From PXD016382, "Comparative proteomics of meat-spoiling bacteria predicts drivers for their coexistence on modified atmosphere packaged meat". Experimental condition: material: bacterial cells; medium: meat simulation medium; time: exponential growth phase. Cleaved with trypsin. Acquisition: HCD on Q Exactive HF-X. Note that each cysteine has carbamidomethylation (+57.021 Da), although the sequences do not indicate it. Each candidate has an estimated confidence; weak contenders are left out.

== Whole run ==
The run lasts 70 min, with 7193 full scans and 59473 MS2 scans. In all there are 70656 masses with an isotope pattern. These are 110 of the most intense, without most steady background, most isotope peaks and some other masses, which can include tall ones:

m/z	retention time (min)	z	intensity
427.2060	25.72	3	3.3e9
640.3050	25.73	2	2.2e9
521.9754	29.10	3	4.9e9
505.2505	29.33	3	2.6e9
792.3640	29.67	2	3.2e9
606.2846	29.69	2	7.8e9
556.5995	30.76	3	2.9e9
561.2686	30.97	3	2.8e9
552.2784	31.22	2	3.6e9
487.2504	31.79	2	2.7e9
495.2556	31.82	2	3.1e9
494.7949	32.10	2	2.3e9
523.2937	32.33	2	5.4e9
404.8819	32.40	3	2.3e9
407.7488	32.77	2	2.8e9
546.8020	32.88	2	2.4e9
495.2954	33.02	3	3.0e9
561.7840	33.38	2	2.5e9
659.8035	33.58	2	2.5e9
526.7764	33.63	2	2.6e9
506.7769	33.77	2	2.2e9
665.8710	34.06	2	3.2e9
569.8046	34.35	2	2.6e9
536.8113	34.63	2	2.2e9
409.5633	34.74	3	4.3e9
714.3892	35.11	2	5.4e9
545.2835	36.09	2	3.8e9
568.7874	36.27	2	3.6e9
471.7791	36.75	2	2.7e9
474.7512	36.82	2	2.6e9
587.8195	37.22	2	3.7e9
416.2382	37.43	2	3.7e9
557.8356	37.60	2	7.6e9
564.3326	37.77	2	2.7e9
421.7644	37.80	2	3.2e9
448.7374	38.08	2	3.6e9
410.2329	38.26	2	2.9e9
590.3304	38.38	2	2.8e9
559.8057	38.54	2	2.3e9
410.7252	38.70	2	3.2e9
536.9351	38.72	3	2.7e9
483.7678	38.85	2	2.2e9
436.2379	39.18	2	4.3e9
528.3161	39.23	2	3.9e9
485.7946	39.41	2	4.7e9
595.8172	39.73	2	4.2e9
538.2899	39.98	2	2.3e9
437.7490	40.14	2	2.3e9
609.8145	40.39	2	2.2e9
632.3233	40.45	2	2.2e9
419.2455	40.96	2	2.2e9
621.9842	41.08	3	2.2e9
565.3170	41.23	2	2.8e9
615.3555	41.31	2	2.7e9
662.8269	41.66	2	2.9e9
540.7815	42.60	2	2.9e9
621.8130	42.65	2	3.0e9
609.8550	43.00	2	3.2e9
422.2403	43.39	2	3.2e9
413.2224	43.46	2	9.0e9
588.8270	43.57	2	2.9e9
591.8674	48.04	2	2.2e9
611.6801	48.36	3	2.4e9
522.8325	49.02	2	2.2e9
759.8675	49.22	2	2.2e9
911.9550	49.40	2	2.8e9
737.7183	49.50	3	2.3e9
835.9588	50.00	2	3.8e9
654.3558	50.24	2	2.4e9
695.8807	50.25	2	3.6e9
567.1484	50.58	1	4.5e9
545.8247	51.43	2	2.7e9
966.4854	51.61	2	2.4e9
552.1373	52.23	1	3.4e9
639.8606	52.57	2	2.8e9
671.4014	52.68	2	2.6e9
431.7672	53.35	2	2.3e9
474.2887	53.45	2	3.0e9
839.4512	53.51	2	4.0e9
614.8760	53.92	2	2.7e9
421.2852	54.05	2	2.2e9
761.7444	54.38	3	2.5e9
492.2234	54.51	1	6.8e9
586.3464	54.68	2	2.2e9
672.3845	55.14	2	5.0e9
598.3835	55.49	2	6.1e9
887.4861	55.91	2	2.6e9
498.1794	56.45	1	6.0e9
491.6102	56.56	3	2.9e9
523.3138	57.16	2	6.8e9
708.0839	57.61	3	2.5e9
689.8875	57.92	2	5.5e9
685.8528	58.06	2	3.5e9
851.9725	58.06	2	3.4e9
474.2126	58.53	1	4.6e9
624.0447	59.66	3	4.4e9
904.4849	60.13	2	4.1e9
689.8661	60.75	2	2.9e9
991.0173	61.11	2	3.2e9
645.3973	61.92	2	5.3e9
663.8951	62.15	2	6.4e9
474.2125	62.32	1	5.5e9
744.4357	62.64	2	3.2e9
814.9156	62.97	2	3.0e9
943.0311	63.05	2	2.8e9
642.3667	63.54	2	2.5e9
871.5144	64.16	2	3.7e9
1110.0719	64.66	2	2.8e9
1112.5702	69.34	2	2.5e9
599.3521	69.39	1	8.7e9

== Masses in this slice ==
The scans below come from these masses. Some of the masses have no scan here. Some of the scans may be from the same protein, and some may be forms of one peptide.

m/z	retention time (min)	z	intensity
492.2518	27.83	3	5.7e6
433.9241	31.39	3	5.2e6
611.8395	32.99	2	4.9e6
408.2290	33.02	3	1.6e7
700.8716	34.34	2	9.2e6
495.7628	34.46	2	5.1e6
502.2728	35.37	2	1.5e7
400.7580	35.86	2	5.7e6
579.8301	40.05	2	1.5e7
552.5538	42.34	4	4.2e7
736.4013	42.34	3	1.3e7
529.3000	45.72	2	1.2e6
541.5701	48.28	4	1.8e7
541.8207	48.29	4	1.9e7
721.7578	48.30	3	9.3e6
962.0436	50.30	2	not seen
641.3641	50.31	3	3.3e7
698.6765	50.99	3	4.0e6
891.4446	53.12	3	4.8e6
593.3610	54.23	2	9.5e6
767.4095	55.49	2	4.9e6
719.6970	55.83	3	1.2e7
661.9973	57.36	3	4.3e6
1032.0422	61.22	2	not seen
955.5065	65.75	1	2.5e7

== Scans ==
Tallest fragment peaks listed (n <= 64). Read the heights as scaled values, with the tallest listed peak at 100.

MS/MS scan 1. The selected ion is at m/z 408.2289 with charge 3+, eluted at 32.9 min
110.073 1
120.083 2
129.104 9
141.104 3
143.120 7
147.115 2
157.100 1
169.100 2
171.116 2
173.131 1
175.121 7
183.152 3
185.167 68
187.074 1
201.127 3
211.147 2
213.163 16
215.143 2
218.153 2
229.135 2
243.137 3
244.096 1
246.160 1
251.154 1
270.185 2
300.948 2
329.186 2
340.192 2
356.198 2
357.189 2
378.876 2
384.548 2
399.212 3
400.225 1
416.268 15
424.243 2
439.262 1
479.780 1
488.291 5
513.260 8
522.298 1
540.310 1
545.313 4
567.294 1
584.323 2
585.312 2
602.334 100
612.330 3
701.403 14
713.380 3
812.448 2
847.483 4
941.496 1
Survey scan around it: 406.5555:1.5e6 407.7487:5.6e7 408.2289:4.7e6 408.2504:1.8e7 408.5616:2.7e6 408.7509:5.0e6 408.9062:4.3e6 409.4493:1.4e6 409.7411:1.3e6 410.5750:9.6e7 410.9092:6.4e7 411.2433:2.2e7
Peptide: APLEVTVNSHR
Match confidence: 90%
Source protein: Ribosome maturation factor RimM (rimM, A0A7Z8CXD4)
Marked peaks: y(1) at 175.121; y(3) at 399.212; y(4) at 513.260; y(5) at 612.330; y(6) at 713.380; y(7) at 812.448; y(8) at 941.496; y(10)^3+ at 384.548; b(2) at 169.100; a(2) at 141.104; Imm-H at 110.073
Further peaks fit a co-eluting peptide: LVGEGIAR, 2+, precursor 407.75. Ions: b(2) at 213.163; y(2) at 246.160; b(3) at 270.185; y(4) at 416.268; y(5) at 545.313; y(6) at 602.334; y(7) at 701.403

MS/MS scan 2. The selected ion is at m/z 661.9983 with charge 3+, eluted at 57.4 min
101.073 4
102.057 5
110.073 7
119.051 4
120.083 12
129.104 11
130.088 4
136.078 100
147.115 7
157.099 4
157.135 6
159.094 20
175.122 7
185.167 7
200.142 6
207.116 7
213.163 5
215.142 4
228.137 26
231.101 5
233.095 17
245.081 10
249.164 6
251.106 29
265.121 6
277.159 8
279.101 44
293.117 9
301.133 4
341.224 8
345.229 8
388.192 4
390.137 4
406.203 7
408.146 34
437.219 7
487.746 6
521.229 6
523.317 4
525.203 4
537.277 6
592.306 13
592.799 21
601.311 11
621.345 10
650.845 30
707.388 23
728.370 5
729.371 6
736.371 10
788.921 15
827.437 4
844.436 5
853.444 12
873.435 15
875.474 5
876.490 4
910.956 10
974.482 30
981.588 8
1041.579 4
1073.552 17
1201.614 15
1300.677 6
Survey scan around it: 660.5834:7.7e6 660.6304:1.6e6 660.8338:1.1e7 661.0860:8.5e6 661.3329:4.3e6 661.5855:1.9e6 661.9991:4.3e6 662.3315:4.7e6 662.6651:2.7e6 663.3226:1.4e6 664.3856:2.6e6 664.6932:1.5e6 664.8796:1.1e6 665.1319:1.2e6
Peptide: YDEYLVQVTHDFEGLR
Match confidence: 99%
Source protein: Putative gluconeogenesis factor (CKN69_00490, A0A5F0MHS6)
Marked peaks: y(1) at 175.122; y(3) at 345.229; y(5) at 621.345; y(6) at 736.371; y(7) at 873.435; y(7)^2+ at 437.219; y(8) at 974.482; y(8)^2+ at 487.746; y(9) at 1073.552; y(9)^2+ at 537.277; y(10) at 1201.614; y(10)^2+ at 601.311; y(11) at 1300.677; y(11)^2+ at 650.845; y(12)^2+ at 707.388; y(13)^2+ at 788.921; y(14)^2+ at 853.444; y(15)^2+ at 910.956; b(2) at 279.101; b(3) at 408.146; y(10)-H2O^2+ at 592.306; y(10)-NH3^2+ at 592.799; y(14)-H2O^2+ at 844.436; b(3)-H2O at 390.137; a(2) at 251.106; internal LV-CO at 185.167; internal VQ-CO at 200.142; internal LV at 213.163; internal VQ at 228.137; internal DE at 245.081; internal YL-CO at 249.164; internal EY-CO at 265.121; internal YL at 277.159; internal EY at 293.117; internal LVQ at 341.224; internal EYL-H2O at 388.192; internal EYL at 406.203; internal DEYL at 521.229; Imm-Q at 101.073; Imm-E at 102.057; Imm-H at 110.073; Imm-F at 120.083; Imm-Y at 136.078

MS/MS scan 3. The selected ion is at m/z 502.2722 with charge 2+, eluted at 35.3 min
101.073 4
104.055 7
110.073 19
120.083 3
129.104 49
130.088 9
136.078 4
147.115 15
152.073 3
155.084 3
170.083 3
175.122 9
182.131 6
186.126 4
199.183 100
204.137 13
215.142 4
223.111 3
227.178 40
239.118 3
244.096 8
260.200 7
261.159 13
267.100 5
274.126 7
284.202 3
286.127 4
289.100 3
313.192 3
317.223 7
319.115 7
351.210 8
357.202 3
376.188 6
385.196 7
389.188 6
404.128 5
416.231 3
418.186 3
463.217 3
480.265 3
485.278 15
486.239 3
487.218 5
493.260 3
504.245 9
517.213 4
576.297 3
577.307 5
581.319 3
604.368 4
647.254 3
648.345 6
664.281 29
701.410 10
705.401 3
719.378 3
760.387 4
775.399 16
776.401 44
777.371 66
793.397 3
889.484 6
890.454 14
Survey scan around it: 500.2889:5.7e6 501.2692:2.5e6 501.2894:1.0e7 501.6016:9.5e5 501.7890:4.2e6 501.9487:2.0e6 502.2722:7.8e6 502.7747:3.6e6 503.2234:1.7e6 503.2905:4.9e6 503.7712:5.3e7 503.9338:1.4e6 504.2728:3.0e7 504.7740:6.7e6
Peptide: LLLCQDNK
Match confidence: 99%
Source protein: Ribosome maturation factor RimM (rimM, A0A7Z8CXD4)
Marked peaks: y(1) at 147.115; y(2) at 261.159; y(3) at 376.188; y(4) at 504.245; y(5) at 664.281; y(6) at 777.371; y(6)^2+ at 389.188; y(7) at 890.454; b(2) at 227.178; y(1)-H2O at 129.104; y(1)-NH3 at 130.088; y(4)-H2O at 486.239; y(4)-NH3 at 487.218; y(5)-NH3 at 647.254; a(2) at 199.183; internal QD at 244.096; internal LC at 274.126; internal CQ at 289.100; internal CQD at 404.128; internal LCQD at 517.213; Imm-Q at 101.073
Further peaks fit a co-eluting peptide: IIGAAIQCR, 2+, precursor 501.29. Ions: y(1) at 175.122; b(3) at 284.202; y(3) at 463.217; y(4) at 576.297; y(7) at 775.399

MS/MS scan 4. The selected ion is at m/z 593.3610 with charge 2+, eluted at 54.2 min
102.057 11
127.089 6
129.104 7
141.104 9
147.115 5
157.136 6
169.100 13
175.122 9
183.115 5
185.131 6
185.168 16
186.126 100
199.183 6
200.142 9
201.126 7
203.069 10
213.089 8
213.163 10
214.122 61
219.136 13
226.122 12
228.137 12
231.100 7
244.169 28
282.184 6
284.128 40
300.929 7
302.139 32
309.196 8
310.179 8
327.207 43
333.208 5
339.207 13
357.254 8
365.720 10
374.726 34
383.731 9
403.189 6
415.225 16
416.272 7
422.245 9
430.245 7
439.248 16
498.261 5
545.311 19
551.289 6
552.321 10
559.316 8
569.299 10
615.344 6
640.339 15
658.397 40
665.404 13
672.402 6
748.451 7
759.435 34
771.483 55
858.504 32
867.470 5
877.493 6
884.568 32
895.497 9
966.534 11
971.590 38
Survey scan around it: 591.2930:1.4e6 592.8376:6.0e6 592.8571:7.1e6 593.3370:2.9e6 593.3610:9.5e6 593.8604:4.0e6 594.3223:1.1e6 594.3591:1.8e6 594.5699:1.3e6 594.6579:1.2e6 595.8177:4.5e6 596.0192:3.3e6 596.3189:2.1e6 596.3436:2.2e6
Peptide: NVLVSLSDLPK picked at isotope +1
Match confidence: 99%
Source protein: Putative gluconeogenesis factor (CKN69_00490, A0A5F0MHS6)
Marked peaks: y(1) at 147.115; y(2) at 244.169; y(3) at 357.254; y(5) at 559.316; y(6) at 672.402; y(7) at 759.435; y(8) at 858.504; y(9) at 971.590; b(2) at 214.122; b(3) at 327.207; y(1)-H2O at 129.104; b(3)-H2O at 309.196; b(3)-NH3 at 310.179; a(2) at 186.126; internal SLSD at 403.189

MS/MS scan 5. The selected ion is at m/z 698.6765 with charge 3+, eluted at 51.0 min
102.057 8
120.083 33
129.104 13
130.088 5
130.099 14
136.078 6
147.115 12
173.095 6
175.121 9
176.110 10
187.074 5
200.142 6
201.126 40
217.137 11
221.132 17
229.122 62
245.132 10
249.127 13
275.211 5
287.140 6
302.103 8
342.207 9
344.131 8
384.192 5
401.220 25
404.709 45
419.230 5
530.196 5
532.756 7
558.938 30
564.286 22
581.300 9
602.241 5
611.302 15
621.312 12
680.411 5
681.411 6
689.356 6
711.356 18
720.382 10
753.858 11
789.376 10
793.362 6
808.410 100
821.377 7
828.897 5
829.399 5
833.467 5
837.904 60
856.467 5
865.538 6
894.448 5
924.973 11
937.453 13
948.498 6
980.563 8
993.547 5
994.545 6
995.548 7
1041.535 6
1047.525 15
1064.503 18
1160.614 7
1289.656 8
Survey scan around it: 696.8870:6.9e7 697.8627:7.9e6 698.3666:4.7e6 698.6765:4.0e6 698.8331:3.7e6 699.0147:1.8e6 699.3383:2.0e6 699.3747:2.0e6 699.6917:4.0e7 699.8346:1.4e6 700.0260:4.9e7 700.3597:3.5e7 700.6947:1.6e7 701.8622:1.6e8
Peptide: no confident match

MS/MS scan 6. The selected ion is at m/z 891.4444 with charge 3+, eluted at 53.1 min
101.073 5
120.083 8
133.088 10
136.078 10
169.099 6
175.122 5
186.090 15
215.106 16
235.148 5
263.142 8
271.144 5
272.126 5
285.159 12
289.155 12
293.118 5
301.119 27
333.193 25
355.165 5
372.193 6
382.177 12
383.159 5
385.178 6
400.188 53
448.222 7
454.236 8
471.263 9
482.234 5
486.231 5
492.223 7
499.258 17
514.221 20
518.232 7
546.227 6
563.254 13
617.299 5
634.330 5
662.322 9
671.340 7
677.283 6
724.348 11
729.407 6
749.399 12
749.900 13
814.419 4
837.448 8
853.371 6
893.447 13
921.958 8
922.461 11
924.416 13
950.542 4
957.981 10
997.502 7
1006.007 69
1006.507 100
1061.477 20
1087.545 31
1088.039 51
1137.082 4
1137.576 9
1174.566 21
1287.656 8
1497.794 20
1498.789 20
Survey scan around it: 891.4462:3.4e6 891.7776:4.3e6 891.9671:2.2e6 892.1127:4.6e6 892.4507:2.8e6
Peptide: VDGQVYPASEEPLILHAEFEDGTR
Match confidence: 99%
Source protein: Putative gluconeogenesis factor (CKN69_00490, A0A5F0MHS6)
Marked peaks: y(1) at 175.122; y(3) at 333.193; y(4) at 448.222; y(8) at 924.416; y(9) at 1061.477; y(10) at 1174.566; y(11) at 1287.656; y(13) at 1497.794; y(13)^2+ at 749.399; y(16)^2+ at 921.958; y(18)^2+ at 1006.007; y(19)^2+ at 1087.545; y(20)^2+ at 1137.082; b(2) at 215.106; b(3) at 272.126; b(4) at 400.188; b(5) at 499.258; b(6) at 662.322; y(18)-NH3^2+ at 997.502; b(4)-H2O at 382.177; b(4)-NH3 at 383.159; b(5)-NH3 at 482.234; a(4) at 372.193; a(5) at 471.263; a(6) at 634.330; internal PA at 169.099; internal GQ at 186.090; internal VY-CO at 235.148; internal VY at 263.142; internal GQV at 285.159; internal DGQ at 301.119; internal PASE at 385.178; internal PASEE at 514.221; Imm-Q at 101.073; Imm-F at 120.083; Imm-Y at 136.078; y(13)^2+ isotope at 749.900; y(16)^2+ isotope at 922.461; y(18)^2+ isotope at 1006.507; y(19)^2+ isotope at 1088.039; y(20)^2+ isotope at 1137.576; y(13) isotope at 1498.789

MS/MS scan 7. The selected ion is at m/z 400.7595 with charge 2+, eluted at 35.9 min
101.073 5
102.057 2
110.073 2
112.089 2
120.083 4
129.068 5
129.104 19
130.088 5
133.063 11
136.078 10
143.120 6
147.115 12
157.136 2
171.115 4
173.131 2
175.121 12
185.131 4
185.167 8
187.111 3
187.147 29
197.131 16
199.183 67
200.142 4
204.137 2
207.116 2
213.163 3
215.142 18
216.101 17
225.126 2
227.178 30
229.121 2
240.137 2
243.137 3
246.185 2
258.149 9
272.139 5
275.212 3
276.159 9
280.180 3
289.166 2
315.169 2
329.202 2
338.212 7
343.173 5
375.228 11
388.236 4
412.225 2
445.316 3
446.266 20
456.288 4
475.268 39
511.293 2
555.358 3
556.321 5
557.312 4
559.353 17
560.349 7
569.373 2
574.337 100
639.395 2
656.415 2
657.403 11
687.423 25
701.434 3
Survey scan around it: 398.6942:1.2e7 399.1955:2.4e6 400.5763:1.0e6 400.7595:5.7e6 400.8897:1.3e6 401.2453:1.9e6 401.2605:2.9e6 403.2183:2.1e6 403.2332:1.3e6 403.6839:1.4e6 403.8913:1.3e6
Peptide: ILVSVNR
Match confidence: 98%
Source protein: Fatty acid-binding protein DegV (CKN69_04640, A0A7Z8D1B2)
Marked peaks: y(1) at 175.121; y(2) at 289.166; y(3) at 388.236; y(4) at 475.268; y(5) at 574.337; y(6) at 687.423; b(2) at 227.178; y(2)-NH3 at 272.139; y(5)-NH3 at 557.312; a(2) at 199.183; internal LV-CO at 185.167; internal VS at 187.111; internal LV at 213.163; Imm-R-NH3 at 112.089

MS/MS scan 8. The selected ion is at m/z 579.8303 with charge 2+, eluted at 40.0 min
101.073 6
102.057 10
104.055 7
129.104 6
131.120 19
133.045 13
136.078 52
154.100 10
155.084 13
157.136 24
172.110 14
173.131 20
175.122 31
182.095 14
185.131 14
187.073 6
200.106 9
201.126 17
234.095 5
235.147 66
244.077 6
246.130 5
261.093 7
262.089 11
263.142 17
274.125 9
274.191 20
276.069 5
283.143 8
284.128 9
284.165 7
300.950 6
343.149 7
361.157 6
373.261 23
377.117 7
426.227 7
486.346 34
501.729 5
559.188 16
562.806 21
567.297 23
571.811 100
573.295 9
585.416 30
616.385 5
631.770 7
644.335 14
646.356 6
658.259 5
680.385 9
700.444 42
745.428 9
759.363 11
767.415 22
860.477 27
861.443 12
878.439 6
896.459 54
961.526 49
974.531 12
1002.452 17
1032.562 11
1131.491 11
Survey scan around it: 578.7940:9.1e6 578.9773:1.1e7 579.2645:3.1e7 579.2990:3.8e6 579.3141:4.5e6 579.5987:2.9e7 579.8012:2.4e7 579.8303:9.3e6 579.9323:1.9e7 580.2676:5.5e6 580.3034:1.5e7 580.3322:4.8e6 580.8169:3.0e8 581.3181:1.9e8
Peptide: AILSQGLEEAK
Match confidence: 55%
Other possibilities: LAKDDTQVIR (prob. 5%)
More than one sequence is compatible with the scan.
Source protein: Fatty acid-binding protein DegV (CKN69_04640, A0A7Z8D1B2), if the peptide is right
Marked peaks, taking the likeliest candidate: y(8) at 861.443; y(9) at 974.531; b(2) at 185.131; y(2)-NH3 at 201.126; a(2) at 157.136

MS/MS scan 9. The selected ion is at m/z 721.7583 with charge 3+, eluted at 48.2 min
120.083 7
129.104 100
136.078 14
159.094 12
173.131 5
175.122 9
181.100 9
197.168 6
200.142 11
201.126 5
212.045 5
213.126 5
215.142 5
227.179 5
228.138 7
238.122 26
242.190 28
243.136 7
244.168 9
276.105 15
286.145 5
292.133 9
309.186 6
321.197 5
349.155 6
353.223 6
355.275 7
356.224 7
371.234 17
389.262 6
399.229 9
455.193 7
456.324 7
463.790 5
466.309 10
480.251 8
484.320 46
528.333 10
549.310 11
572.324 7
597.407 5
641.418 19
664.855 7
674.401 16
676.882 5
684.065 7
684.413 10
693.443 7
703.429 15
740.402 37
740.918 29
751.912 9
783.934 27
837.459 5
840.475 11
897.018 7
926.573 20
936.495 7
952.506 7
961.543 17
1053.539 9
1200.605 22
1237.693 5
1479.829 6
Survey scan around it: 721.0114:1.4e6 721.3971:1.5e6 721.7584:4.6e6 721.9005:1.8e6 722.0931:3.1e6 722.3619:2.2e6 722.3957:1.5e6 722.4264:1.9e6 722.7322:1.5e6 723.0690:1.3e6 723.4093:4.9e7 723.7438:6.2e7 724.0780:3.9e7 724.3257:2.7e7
Peptide: IKEILSPGANDVWVIQRPK
Match confidence: 99%
Source protein: Ribosome maturation factor RimM (rimM, A0A7Z8CXD4)
Marked peaks: y(2) at 244.168; y(4) at 528.333; y(5) at 641.418; y(7) at 926.573; y(7)^2+ at 463.790; y(13) at 1479.829; y(14)^2+ at 783.934; y(15)^2+ at 840.475; y(16)^2+ at 897.018; y(17)^2+ at 961.543; y(18)^3+ at 684.065; b(2) at 242.190; b(3) at 371.234; b(4) at 484.320; b(5) at 597.407; b(12) at 1237.693; y(1)-H2O at 129.104; b(3)-H2O at 353.223; b(4)-H2O at 466.309; a(4) at 456.324; internal EIL at 356.224; internal PGAND at 455.193; Imm-W at 159.094

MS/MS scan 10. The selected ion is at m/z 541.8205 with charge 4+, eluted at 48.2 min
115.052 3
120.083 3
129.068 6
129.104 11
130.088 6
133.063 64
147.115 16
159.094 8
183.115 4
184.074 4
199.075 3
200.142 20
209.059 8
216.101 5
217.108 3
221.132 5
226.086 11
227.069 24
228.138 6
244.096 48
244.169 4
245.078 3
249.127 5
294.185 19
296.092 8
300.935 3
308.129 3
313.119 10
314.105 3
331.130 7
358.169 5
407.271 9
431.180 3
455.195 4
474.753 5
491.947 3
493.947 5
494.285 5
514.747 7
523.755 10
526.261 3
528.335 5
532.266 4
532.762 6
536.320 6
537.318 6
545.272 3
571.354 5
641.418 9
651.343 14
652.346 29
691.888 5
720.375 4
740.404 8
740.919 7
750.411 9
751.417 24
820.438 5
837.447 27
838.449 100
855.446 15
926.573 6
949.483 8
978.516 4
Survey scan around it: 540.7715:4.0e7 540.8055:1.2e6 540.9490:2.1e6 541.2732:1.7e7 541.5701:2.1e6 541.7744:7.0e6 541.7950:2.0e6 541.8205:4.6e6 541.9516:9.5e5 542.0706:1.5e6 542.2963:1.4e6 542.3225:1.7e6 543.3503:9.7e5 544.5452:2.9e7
Peptide: IKEILSPGANDVWVIQRPK picked at isotope +1
Match confidence: 85%
Source protein: Ribosome maturation factor RimM (rimM, A0A7Z8CXD4)
Marked peaks: y(1) at 147.115; y(2) at 244.169; y(4) at 528.335; y(5) at 641.418; y(7) at 926.573; y(12)^2+ at 691.888; y(13)^3+ at 493.947; y(1)-H2O at 129.104; y(1)-NH3 at 130.088; parent-NH3^4+ at 537.318; Imm-W at 159.094; y(13)^3+ isotope at 494.285

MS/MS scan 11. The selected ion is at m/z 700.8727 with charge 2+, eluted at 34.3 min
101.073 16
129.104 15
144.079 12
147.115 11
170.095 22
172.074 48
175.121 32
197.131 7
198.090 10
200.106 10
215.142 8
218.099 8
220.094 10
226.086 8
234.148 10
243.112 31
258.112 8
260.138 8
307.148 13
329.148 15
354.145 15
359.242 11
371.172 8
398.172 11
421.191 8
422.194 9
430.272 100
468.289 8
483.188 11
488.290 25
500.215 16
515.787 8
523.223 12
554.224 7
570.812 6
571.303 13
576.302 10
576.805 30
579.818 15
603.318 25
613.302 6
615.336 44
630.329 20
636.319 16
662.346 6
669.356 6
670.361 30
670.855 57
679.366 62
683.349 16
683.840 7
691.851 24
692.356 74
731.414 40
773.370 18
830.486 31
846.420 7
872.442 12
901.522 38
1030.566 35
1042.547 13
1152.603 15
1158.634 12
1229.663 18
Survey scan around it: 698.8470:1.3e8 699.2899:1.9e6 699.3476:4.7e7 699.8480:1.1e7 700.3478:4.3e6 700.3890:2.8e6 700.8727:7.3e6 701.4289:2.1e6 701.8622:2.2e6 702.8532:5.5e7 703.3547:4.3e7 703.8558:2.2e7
Peptide: unknown

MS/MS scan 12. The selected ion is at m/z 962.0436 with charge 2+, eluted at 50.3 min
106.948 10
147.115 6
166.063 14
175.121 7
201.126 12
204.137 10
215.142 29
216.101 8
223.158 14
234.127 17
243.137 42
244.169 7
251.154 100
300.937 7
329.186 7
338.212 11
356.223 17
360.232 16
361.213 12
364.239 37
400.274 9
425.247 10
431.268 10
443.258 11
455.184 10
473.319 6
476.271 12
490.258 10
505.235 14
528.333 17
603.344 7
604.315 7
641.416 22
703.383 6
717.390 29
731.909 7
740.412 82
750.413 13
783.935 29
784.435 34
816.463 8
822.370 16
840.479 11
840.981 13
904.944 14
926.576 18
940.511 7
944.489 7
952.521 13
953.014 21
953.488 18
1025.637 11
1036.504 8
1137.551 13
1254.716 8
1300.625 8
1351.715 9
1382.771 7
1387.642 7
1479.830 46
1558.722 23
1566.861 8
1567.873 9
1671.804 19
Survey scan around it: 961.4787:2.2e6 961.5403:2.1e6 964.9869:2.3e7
Peptide: EILSPGANDVWVIQRPK picked at isotope +1
Match confidence: 99%
Source protein: Ribosome maturation factor RimM (rimM, A0A7Z8CXD4)
Marked peaks: y(1) at 147.115; y(2) at 244.169; y(3) at 400.274; y(4) at 528.333; y(5) at 641.416; y(7) at 926.576; y(8) at 1025.637; y(10) at 1254.716; y(12) at 1382.771; y(13) at 1479.830; y(13)^2+ at 740.412; y(14) at 1566.861; y(14)^2+ at 783.935; y(15)^2+ at 840.479; b(2) at 243.137; b(3) at 356.223; b(4) at 443.258; y(13)-NH3^2+ at 731.909; b(3)-H2O at 338.212; b(4)-H2O at 425.247; a(2) at 215.142; y(14)^2+ isotope at 784.435; y(15)^2+ isotope at 840.981; y(14) isotope at 1567.873

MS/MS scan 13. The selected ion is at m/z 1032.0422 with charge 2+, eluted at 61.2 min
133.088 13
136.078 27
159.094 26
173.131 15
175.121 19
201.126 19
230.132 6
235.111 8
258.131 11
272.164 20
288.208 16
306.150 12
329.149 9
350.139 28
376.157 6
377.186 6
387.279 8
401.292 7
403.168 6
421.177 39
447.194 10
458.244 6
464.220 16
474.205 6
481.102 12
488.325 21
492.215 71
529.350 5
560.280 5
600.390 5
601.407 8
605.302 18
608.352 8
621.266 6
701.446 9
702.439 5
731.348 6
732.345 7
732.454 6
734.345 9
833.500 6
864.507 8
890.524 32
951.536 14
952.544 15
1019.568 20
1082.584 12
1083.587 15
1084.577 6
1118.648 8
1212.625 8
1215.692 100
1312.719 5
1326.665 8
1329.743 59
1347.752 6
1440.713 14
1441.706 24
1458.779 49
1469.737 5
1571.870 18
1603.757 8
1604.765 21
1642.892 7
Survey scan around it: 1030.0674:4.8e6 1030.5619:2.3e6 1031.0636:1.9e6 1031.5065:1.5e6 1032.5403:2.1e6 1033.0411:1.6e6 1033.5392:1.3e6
Peptide: DAYAAIENPVEGTMITVIR
Match confidence: 99%
Source protein: Fatty acid-binding protein DegV (CKN69_04640, A0A7Z8D1B2)
Marked peaks: y(1) at 175.121; y(2) at 288.208; y(3) at 387.279; y(4) at 488.325; y(5) at 601.407; y(6) at 732.454; y(7) at 833.500; y(8) at 890.524; y(9) at 1019.568; y(10) at 1118.648; y(11) at 1215.692; y(11)^2+ at 608.352; y(12) at 1329.743; y(13) at 1458.779; y(14) at 1571.870; y(15) at 1642.892; b(3) at 350.139; b(4) at 421.177; b(5) at 492.215; b(6) at 605.302; b(7) at 734.345; y(12)-NH3 at 1312.719; b(4)-H2O at 403.168; b(5)-H2O at 474.205; a(5) at 464.220; internal AY at 235.111; internal AYA at 306.150; internal AYAA at 377.186; Imm-Y at 136.078
Further peaks fit a co-eluting peptide: TVAWYDNEMSYTAQLIR, 2+, precursor 1031.00. Ions: b(2) at 201.126; b(3) at 272.164; y(3) at 401.292; b(4) at 458.244; y(4) at 529.350; y(5) at 600.390; y(7) at 864.507; y(8) at 951.536; y(9) at 1082.584; y(13) at 1603.757

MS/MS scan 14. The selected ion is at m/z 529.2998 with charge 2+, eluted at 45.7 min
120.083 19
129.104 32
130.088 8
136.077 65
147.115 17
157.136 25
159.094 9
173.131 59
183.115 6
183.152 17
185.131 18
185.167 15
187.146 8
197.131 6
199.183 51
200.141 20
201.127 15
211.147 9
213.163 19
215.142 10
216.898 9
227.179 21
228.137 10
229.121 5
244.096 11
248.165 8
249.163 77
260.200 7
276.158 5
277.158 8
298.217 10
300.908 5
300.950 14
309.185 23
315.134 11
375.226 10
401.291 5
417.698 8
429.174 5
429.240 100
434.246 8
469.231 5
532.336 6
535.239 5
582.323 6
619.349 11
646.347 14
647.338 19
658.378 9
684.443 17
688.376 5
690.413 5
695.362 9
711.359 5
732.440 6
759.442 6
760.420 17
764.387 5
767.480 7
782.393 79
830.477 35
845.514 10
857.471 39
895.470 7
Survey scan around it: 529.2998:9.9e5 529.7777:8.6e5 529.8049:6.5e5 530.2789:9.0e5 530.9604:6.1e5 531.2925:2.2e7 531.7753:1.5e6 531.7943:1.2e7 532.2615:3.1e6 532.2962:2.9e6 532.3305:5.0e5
Peptide: SIPLEELEK
Match confidence: 90%
Source protein: Holliday junction resolvase RecU (recU, A0A7Z8G490)
Marked peaks: y(1) at 147.115; y(2) at 276.158; y(5) at 647.338; y(6) at 760.420; y(7) at 857.471; y(7)^2+ at 429.240; b(2) at 201.127; y(1)-H2O at 129.104; y(1)-NH3 at 130.088; b(2)-H2O at 183.115; a(2) at 173.131; internal PLEEL at 582.323
Further peaks fit a co-eluting peptide: LIAIAAEVEK, 2+, precursor 528.83. Ions: b(2) at 227.179; b(3) at 298.217; y(3) at 375.226; y(6) at 646.347; y(8) at 830.477

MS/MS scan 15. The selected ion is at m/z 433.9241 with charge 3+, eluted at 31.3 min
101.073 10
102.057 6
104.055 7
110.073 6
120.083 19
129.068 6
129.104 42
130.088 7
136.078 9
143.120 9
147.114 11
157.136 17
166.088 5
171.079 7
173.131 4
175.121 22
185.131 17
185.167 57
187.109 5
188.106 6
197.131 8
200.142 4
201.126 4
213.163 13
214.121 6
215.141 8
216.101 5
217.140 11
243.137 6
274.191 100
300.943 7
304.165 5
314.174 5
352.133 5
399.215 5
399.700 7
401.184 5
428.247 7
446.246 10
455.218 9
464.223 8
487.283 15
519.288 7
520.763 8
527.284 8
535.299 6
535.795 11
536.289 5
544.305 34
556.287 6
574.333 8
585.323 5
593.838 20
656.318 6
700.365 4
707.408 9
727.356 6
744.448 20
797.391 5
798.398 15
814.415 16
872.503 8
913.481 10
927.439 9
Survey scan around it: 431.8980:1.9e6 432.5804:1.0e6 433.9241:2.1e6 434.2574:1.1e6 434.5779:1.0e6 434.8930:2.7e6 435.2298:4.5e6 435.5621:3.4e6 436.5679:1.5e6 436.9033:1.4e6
Peptide: IVNTQGLKGDVR
Match confidence: 99%
Source protein: Ribosome maturation factor RimM (rimM, A0A7Z8CXD4)
Marked peaks: y(1) at 175.121; y(2) at 274.191; y(4) at 446.246; y(5) at 574.333; y(7) at 744.448; y(8) at 872.503; y(9)^2+ at 487.283; y(10)^2+ at 544.305; y(11)^2+ at 593.838; b(2) at 213.163; y(10)-H2O^2+ at 535.299; y(10)-NH3^2+ at 535.795; y(11)-NH3^2+ at 585.323; a(2) at 185.167; parent-NH3^3+ at 428.247; internal NT-CO at 188.106; internal VN at 214.121; internal NT at 216.101; internal NTQG at 401.184; Imm-Q at 101.073

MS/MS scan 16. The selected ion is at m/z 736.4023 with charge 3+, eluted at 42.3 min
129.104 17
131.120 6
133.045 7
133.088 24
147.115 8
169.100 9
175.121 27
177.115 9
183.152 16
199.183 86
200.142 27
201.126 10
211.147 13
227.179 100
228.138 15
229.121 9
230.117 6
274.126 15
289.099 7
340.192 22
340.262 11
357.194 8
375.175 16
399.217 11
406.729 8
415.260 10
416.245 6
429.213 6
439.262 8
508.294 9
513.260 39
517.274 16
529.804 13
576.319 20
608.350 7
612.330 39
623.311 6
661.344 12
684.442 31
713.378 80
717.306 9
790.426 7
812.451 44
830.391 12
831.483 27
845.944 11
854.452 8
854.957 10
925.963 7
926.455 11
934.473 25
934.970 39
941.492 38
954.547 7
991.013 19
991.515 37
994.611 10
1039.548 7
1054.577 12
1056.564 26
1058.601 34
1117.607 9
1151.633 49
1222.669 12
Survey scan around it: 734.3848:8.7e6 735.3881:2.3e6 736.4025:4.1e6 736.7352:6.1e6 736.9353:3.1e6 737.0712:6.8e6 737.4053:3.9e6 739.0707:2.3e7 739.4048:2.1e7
Compared with scan 1, this peptide measures about 984.52 Da heavier. Recurring here: that scan's y(1), y(3), y(4), y(5), y(6), y(7) and y(8).
Peptide: LLLCQDNKAPLEVTVNSHR
Match confidence: 99%
Source protein: Ribosome maturation factor RimM (rimM, A0A7Z8CXD4)
Marked peaks: y(1) at 175.121; y(3) at 399.217; y(4) at 513.260; y(5) at 612.330; y(6) at 713.378; y(6)^2+ at 357.194; y(7) at 812.451; y(7)^2+ at 406.729; y(8) at 941.492; y(9) at 1054.577; y(10) at 1151.633; y(10)^2+ at 576.319; y(11) at 1222.669; y(14)^2+ at 790.426; y(15)^2+ at 854.452; y(16)^2+ at 934.473; y(17)^2+ at 991.013; b(2) at 227.179; b(3) at 340.262; b(9) at 1056.564; y(15)-NH3^2+ at 845.944; y(16)-NH3^2+ at 925.963; b(9)-NH3 at 1039.548; a(2) at 199.183; internal AP at 169.100; internal PL-CO at 183.152; internal KA at 200.142; internal VT at 201.126; internal PL at 211.147; internal EV at 229.121; internal LC at 274.126; internal CQ at 289.099; internal PLE at 340.192; internal DNKA at 429.213; internal PLEV at 439.262; Imm-C(cam) at 133.045; y(15)^2+ isotope at 854.957; y(16)^2+ isotope at 934.970; y(17)^2+ isotope at 991.515

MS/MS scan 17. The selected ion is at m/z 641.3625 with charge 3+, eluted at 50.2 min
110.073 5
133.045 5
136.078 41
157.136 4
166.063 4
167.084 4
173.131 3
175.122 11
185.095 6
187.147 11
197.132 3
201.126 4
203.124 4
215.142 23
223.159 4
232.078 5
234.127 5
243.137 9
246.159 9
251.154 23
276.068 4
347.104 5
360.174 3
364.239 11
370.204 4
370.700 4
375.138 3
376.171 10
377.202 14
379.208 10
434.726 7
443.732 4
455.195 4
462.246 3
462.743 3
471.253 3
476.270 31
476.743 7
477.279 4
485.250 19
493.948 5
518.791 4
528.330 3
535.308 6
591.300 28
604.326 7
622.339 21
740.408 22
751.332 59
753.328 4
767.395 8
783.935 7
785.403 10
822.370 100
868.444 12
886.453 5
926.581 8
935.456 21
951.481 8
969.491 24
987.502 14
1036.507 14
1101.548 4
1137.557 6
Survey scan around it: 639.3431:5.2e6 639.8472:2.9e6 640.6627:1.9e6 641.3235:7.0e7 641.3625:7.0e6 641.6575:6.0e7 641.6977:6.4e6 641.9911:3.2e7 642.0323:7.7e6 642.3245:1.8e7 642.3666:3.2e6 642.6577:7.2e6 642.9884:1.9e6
Relative to scan 9, this peptide measures about 241.19 Da lighter. Recurring here: that scan's y(4) and y(14)^2+. Moved by the same mass: scan 9's b(4) to 243.137 (b(2) here).
Peptide: EILSPGANDVWVIQRPK
Match confidence: 90%
Source protein: Ribosome maturation factor RimM (rimM, A0A7Z8CXD4)
Marked peaks: y(4) at 528.330; y(13)^2+ at 740.408; y(14)^2+ at 783.935; b(2) at 243.137; a(2) at 215.142

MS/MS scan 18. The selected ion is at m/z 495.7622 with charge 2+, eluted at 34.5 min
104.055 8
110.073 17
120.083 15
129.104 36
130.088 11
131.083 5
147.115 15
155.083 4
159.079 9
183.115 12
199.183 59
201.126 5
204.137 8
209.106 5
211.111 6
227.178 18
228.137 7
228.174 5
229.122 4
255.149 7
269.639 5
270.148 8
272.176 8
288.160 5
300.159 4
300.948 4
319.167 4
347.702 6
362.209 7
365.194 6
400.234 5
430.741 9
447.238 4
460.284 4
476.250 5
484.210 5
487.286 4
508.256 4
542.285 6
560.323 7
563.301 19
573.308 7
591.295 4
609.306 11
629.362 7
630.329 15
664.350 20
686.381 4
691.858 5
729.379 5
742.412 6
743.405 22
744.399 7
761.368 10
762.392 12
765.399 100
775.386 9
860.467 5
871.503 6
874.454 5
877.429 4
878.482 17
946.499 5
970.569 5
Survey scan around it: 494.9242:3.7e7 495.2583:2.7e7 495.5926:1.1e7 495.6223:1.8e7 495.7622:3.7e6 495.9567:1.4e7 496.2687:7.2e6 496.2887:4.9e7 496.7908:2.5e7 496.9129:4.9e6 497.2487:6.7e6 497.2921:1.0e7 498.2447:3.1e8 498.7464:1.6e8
Peptide: LDAMIQSGR
Match confidence: 90%
Source protein: Fatty acid-binding protein DegV (CKN69_04640, A0A7Z8D1B2)
Marked peaks: y(4) at 447.238; y(5) at 560.323; y(7) at 762.392; y(8) at 877.429; b(2) at 229.122; b(3) at 300.159; y(7)-H2O at 744.399; b(2)-H2O at 211.111; a(2) at 201.126; Imm-M at 104.055

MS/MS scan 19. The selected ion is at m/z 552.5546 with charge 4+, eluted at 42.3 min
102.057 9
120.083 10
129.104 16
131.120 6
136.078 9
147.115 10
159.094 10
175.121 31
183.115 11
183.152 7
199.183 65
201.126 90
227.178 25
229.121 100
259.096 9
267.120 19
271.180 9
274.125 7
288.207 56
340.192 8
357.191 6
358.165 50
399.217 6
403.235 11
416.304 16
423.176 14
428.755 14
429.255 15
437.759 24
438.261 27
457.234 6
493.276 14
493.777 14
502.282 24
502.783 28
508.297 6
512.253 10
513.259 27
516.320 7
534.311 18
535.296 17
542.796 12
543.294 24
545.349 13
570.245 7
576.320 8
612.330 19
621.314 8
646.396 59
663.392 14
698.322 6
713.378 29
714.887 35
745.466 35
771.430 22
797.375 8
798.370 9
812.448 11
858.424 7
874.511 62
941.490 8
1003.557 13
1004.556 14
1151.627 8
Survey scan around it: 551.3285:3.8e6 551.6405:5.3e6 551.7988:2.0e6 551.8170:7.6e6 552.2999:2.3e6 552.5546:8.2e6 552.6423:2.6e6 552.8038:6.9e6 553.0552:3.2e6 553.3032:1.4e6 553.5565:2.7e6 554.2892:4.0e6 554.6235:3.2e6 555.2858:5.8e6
The same neutral mass as scan 16, in a different charge state and at about the same time. Shared peaks include that scan's y(4), y(5), y(6), y(6)^2+, y(7), y(8), y(10) and y(10)^2+.
Peptide: LLLCQDNKAPLEVTVNSHR
Match confidence: 99%
Source protein: Ribosome maturation factor RimM (rimM, A0A7Z8CXD4)
Marked peaks: y(1) at 175.121; y(3) at 399.217; y(4) at 513.259; y(5) at 612.330; y(6) at 713.378; y(6)^2+ at 357.191; y(7) at 812.448; y(8) at 941.490; y(10) at 1151.627; y(10)^2+ at 576.320; b(2) at 227.178; a(2) at 199.183; Imm-E at 102.057

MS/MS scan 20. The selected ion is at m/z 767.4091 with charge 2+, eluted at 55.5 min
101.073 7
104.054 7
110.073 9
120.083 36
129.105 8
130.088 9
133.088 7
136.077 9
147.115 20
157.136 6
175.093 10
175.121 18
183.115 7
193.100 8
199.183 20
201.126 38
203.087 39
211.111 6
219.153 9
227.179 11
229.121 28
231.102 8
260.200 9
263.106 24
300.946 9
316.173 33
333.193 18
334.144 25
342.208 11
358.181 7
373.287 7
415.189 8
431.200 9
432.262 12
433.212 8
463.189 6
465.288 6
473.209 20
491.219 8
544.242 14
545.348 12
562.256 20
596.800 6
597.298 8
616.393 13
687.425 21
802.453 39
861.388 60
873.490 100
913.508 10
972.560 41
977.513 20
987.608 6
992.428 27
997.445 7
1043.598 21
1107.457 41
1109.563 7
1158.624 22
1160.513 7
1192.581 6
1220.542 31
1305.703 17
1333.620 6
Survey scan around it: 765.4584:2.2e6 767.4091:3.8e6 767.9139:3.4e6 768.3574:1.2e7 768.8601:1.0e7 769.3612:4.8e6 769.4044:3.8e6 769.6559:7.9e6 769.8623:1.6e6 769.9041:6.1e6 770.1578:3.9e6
Peptide: EVFDAVADAALVSAR
Match confidence: 99%
Source protein: Fatty acid-binding protein DegV (CKN69_04640, A0A7Z8D1B2)
Marked peaks: y(1) at 175.121; y(3) at 333.193; y(4) at 432.262; y(5) at 545.348; y(7) at 687.425; y(8) at 802.453; y(9) at 873.490; y(10) at 972.560; y(11) at 1043.598; y(12) at 1158.624; y(13) at 1305.703; b(2) at 229.121; b(4) at 491.219; b(5) at 562.256; b(2)-H2O at 211.111; b(3)-H2O at 358.181; b(4)-H2O at 473.209; b(5)-H2O at 544.242; a(2) at 201.126; internal FD at 263.106; internal FDA at 334.144; internal VFDA at 433.212; Imm-F at 120.083
Further peaks fit a co-eluting peptide: MAILDMPEEMAER, 2+, precursor 768.36. Ions: b(2) at 203.087; b(3) at 316.173; y(7) at 861.388; y(8) at 992.428; y(9) at 1107.457; y(10) at 1220.542

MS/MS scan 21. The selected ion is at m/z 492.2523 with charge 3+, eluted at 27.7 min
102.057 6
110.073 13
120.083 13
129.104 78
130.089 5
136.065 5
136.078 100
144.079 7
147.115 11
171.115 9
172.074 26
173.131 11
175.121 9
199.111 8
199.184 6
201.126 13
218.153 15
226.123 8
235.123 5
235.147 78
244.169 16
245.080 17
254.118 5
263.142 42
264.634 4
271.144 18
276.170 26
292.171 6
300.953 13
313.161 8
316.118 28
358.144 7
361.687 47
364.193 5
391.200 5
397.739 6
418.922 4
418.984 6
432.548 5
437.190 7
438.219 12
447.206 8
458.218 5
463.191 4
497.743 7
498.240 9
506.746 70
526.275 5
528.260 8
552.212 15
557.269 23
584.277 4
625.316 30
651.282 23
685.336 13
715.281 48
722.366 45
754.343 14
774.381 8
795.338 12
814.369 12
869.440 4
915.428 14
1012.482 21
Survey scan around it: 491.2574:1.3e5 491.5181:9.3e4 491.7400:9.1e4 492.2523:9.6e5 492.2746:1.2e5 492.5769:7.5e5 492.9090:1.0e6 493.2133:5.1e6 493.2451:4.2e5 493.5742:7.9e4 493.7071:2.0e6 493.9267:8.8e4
Peptide: VYVTPTETNHDAK
Match confidence: 99%
Source protein: Putative gluconeogenesis factor (CKN69_00490, A0A5F0MHS6)
Marked peaks: y(1) at 147.115; y(2) at 218.153; y(6) at 685.336; y(8) at 915.428; y(8)^2+ at 458.218; y(9) at 1012.482; y(9)^2+ at 506.746; y(10)^2+ at 557.269; b(2) at 263.142; y(1)-H2O at 129.104; y(1)-NH3 at 130.089; y(2)-NH3 at 201.126; y(9)-H2O^2+ at 497.743; a(2) at 235.147; internal YVT at 364.193; Imm-E at 102.057; Imm-H at 110.073; Imm-Y at 136.078
Further peaks fit a co-eluting peptide: YKDEAFPPHDTR, 3+, precursor 492.57. Ions: y(1) at 175.121; y(2) at 276.170; b(2) at 292.171; y(3) at 391.200; y(4) at 528.260; y(5) at 625.316; y(6) at 722.366; y(7) at 869.440

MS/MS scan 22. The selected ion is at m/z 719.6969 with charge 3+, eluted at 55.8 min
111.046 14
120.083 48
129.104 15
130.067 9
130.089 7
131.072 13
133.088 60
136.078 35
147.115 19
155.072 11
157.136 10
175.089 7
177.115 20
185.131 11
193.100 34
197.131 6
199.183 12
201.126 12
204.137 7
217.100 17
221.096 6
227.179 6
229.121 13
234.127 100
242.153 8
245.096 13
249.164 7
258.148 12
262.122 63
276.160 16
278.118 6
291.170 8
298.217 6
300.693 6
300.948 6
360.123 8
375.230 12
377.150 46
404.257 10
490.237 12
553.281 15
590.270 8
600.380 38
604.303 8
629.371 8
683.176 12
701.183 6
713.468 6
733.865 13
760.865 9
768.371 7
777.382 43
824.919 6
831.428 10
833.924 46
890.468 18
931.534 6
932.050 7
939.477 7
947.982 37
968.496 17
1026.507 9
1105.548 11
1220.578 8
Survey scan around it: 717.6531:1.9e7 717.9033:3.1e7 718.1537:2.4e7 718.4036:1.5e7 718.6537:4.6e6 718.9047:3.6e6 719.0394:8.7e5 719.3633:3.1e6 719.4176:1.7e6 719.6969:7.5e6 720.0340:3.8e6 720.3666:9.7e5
Peptide: NFDIISFVDHHNINDVEK picked at isotope +1
Match confidence: 99%
Source protein: Ribosome maturation factor RimM (rimM, A0A7Z8CXD4)
Marked peaks: y(1) at 147.115; y(2) at 276.160; y(3) at 375.230; y(5) at 604.303; y(7) at 831.428; y(8) at 968.496; y(9) at 1105.548; y(9)^2+ at 553.281; y(10) at 1220.578; y(12)^2+ at 733.865; y(13)^2+ at 777.382; y(14)^2+ at 833.924; y(15)^2+ at 890.468; y(16)^2+ at 947.982; b(2) at 262.122; b(3) at 377.150; b(4) at 490.237; y(1)-H2O at 129.104; y(1)-NH3 at 130.089; y(2)-H2O at 258.148; y(14)-H2O^2+ at 824.919; y(16)-NH3^2+ at 939.477; b(2)-NH3 at 245.096; b(3)-NH3 at 360.123; a(2) at 234.127; internal II-CO at 199.183; internal IS at 201.126; internal II at 227.179; internal DI at 229.121; Imm-F at 120.083

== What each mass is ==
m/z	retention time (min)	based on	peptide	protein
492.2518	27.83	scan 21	VYVTPTETNHDAK	Putative gluconeogenesis factor (A0A5F0MHS6)
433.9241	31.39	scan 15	IVNTQGLKGDVR	rimM
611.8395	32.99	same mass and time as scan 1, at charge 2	APLEVTVNSHR	rimM
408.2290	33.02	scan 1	APLEVTVNSHR	rimM
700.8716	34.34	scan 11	unknown	-
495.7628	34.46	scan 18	LDAMIQSGR	Fatty acid-binding protein DegV (A0A7Z8D1B2)
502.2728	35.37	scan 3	LLLCQDNK	rimM
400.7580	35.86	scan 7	ILVSVNR	Fatty acid-binding protein DegV (A0A7Z8D1B2)
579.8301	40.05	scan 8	AILSQGLEEAK (uncertain)	Fatty acid-binding protein DegV (A0A7Z8D1B2), if the peptide is right
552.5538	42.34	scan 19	LLLCQDNKAPLEVTVNSHR	rimM
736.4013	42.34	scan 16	LLLCQDNKAPLEVTVNSHR	rimM
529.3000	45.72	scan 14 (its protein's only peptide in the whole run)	SIPLEELEK	recU (rests on one peptide)
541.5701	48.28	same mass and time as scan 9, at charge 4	IKEILSPGANDVWVIQRPK	rimM
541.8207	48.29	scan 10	IKEILSPGANDVWVIQRPK picked at isotope +1	rimM
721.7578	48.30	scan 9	IKEILSPGANDVWVIQRPK	rimM
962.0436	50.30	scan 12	EILSPGANDVWVIQRPK picked at isotope +1	rimM
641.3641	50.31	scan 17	EILSPGANDVWVIQRPK	rimM
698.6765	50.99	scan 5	unknown	-
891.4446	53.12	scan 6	VDGQVYPASEEPLILHAEFEDGTR	Putative gluconeogenesis factor (A0A5F0MHS6)
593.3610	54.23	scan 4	NVLVSLSDLPK picked at isotope +1	Putative gluconeogenesis factor (A0A5F0MHS6)
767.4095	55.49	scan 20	EVFDAVADAALVSAR	Fatty acid-binding protein DegV (A0A7Z8D1B2)
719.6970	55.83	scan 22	NFDIISFVDHHNINDVEK picked at isotope +1	rimM
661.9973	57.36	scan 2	YDEYLVQVTHDFEGLR	Putative gluconeogenesis factor (A0A5F0MHS6)
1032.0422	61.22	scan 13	DAYAAIENPVEGTMITVIR	Fatty acid-binding protein DegV (A0A7Z8D1B2)
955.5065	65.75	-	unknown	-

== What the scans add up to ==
- Scans 1, 3, 9, 10, 12, 15, 16, 17, 19 and 22: 7 peptides of Ribosome maturation factor RimM (rimM, A0A7Z8CXD4). These scans cover residues 10-21, 39-57, 61-78 and 120-138 of its 171 residues.
- Scans 2, 4, 6 and 21: 4 peptides of Putative gluconeogenesis factor (CKN69_00490, A0A5F0MHS6). These scans cover residues 65-75, 125-148, 165-177 and 277-292 of its 331 residues.
- Scans 7, 13, 18 and 20: 4 peptides of Fatty acid-binding protein DegV (CKN69_04640, A0A7Z8D1B2). These scans cover residues 67-81, 120-138 and 473-488 of its 605 residues. Scan 8 may belong here too.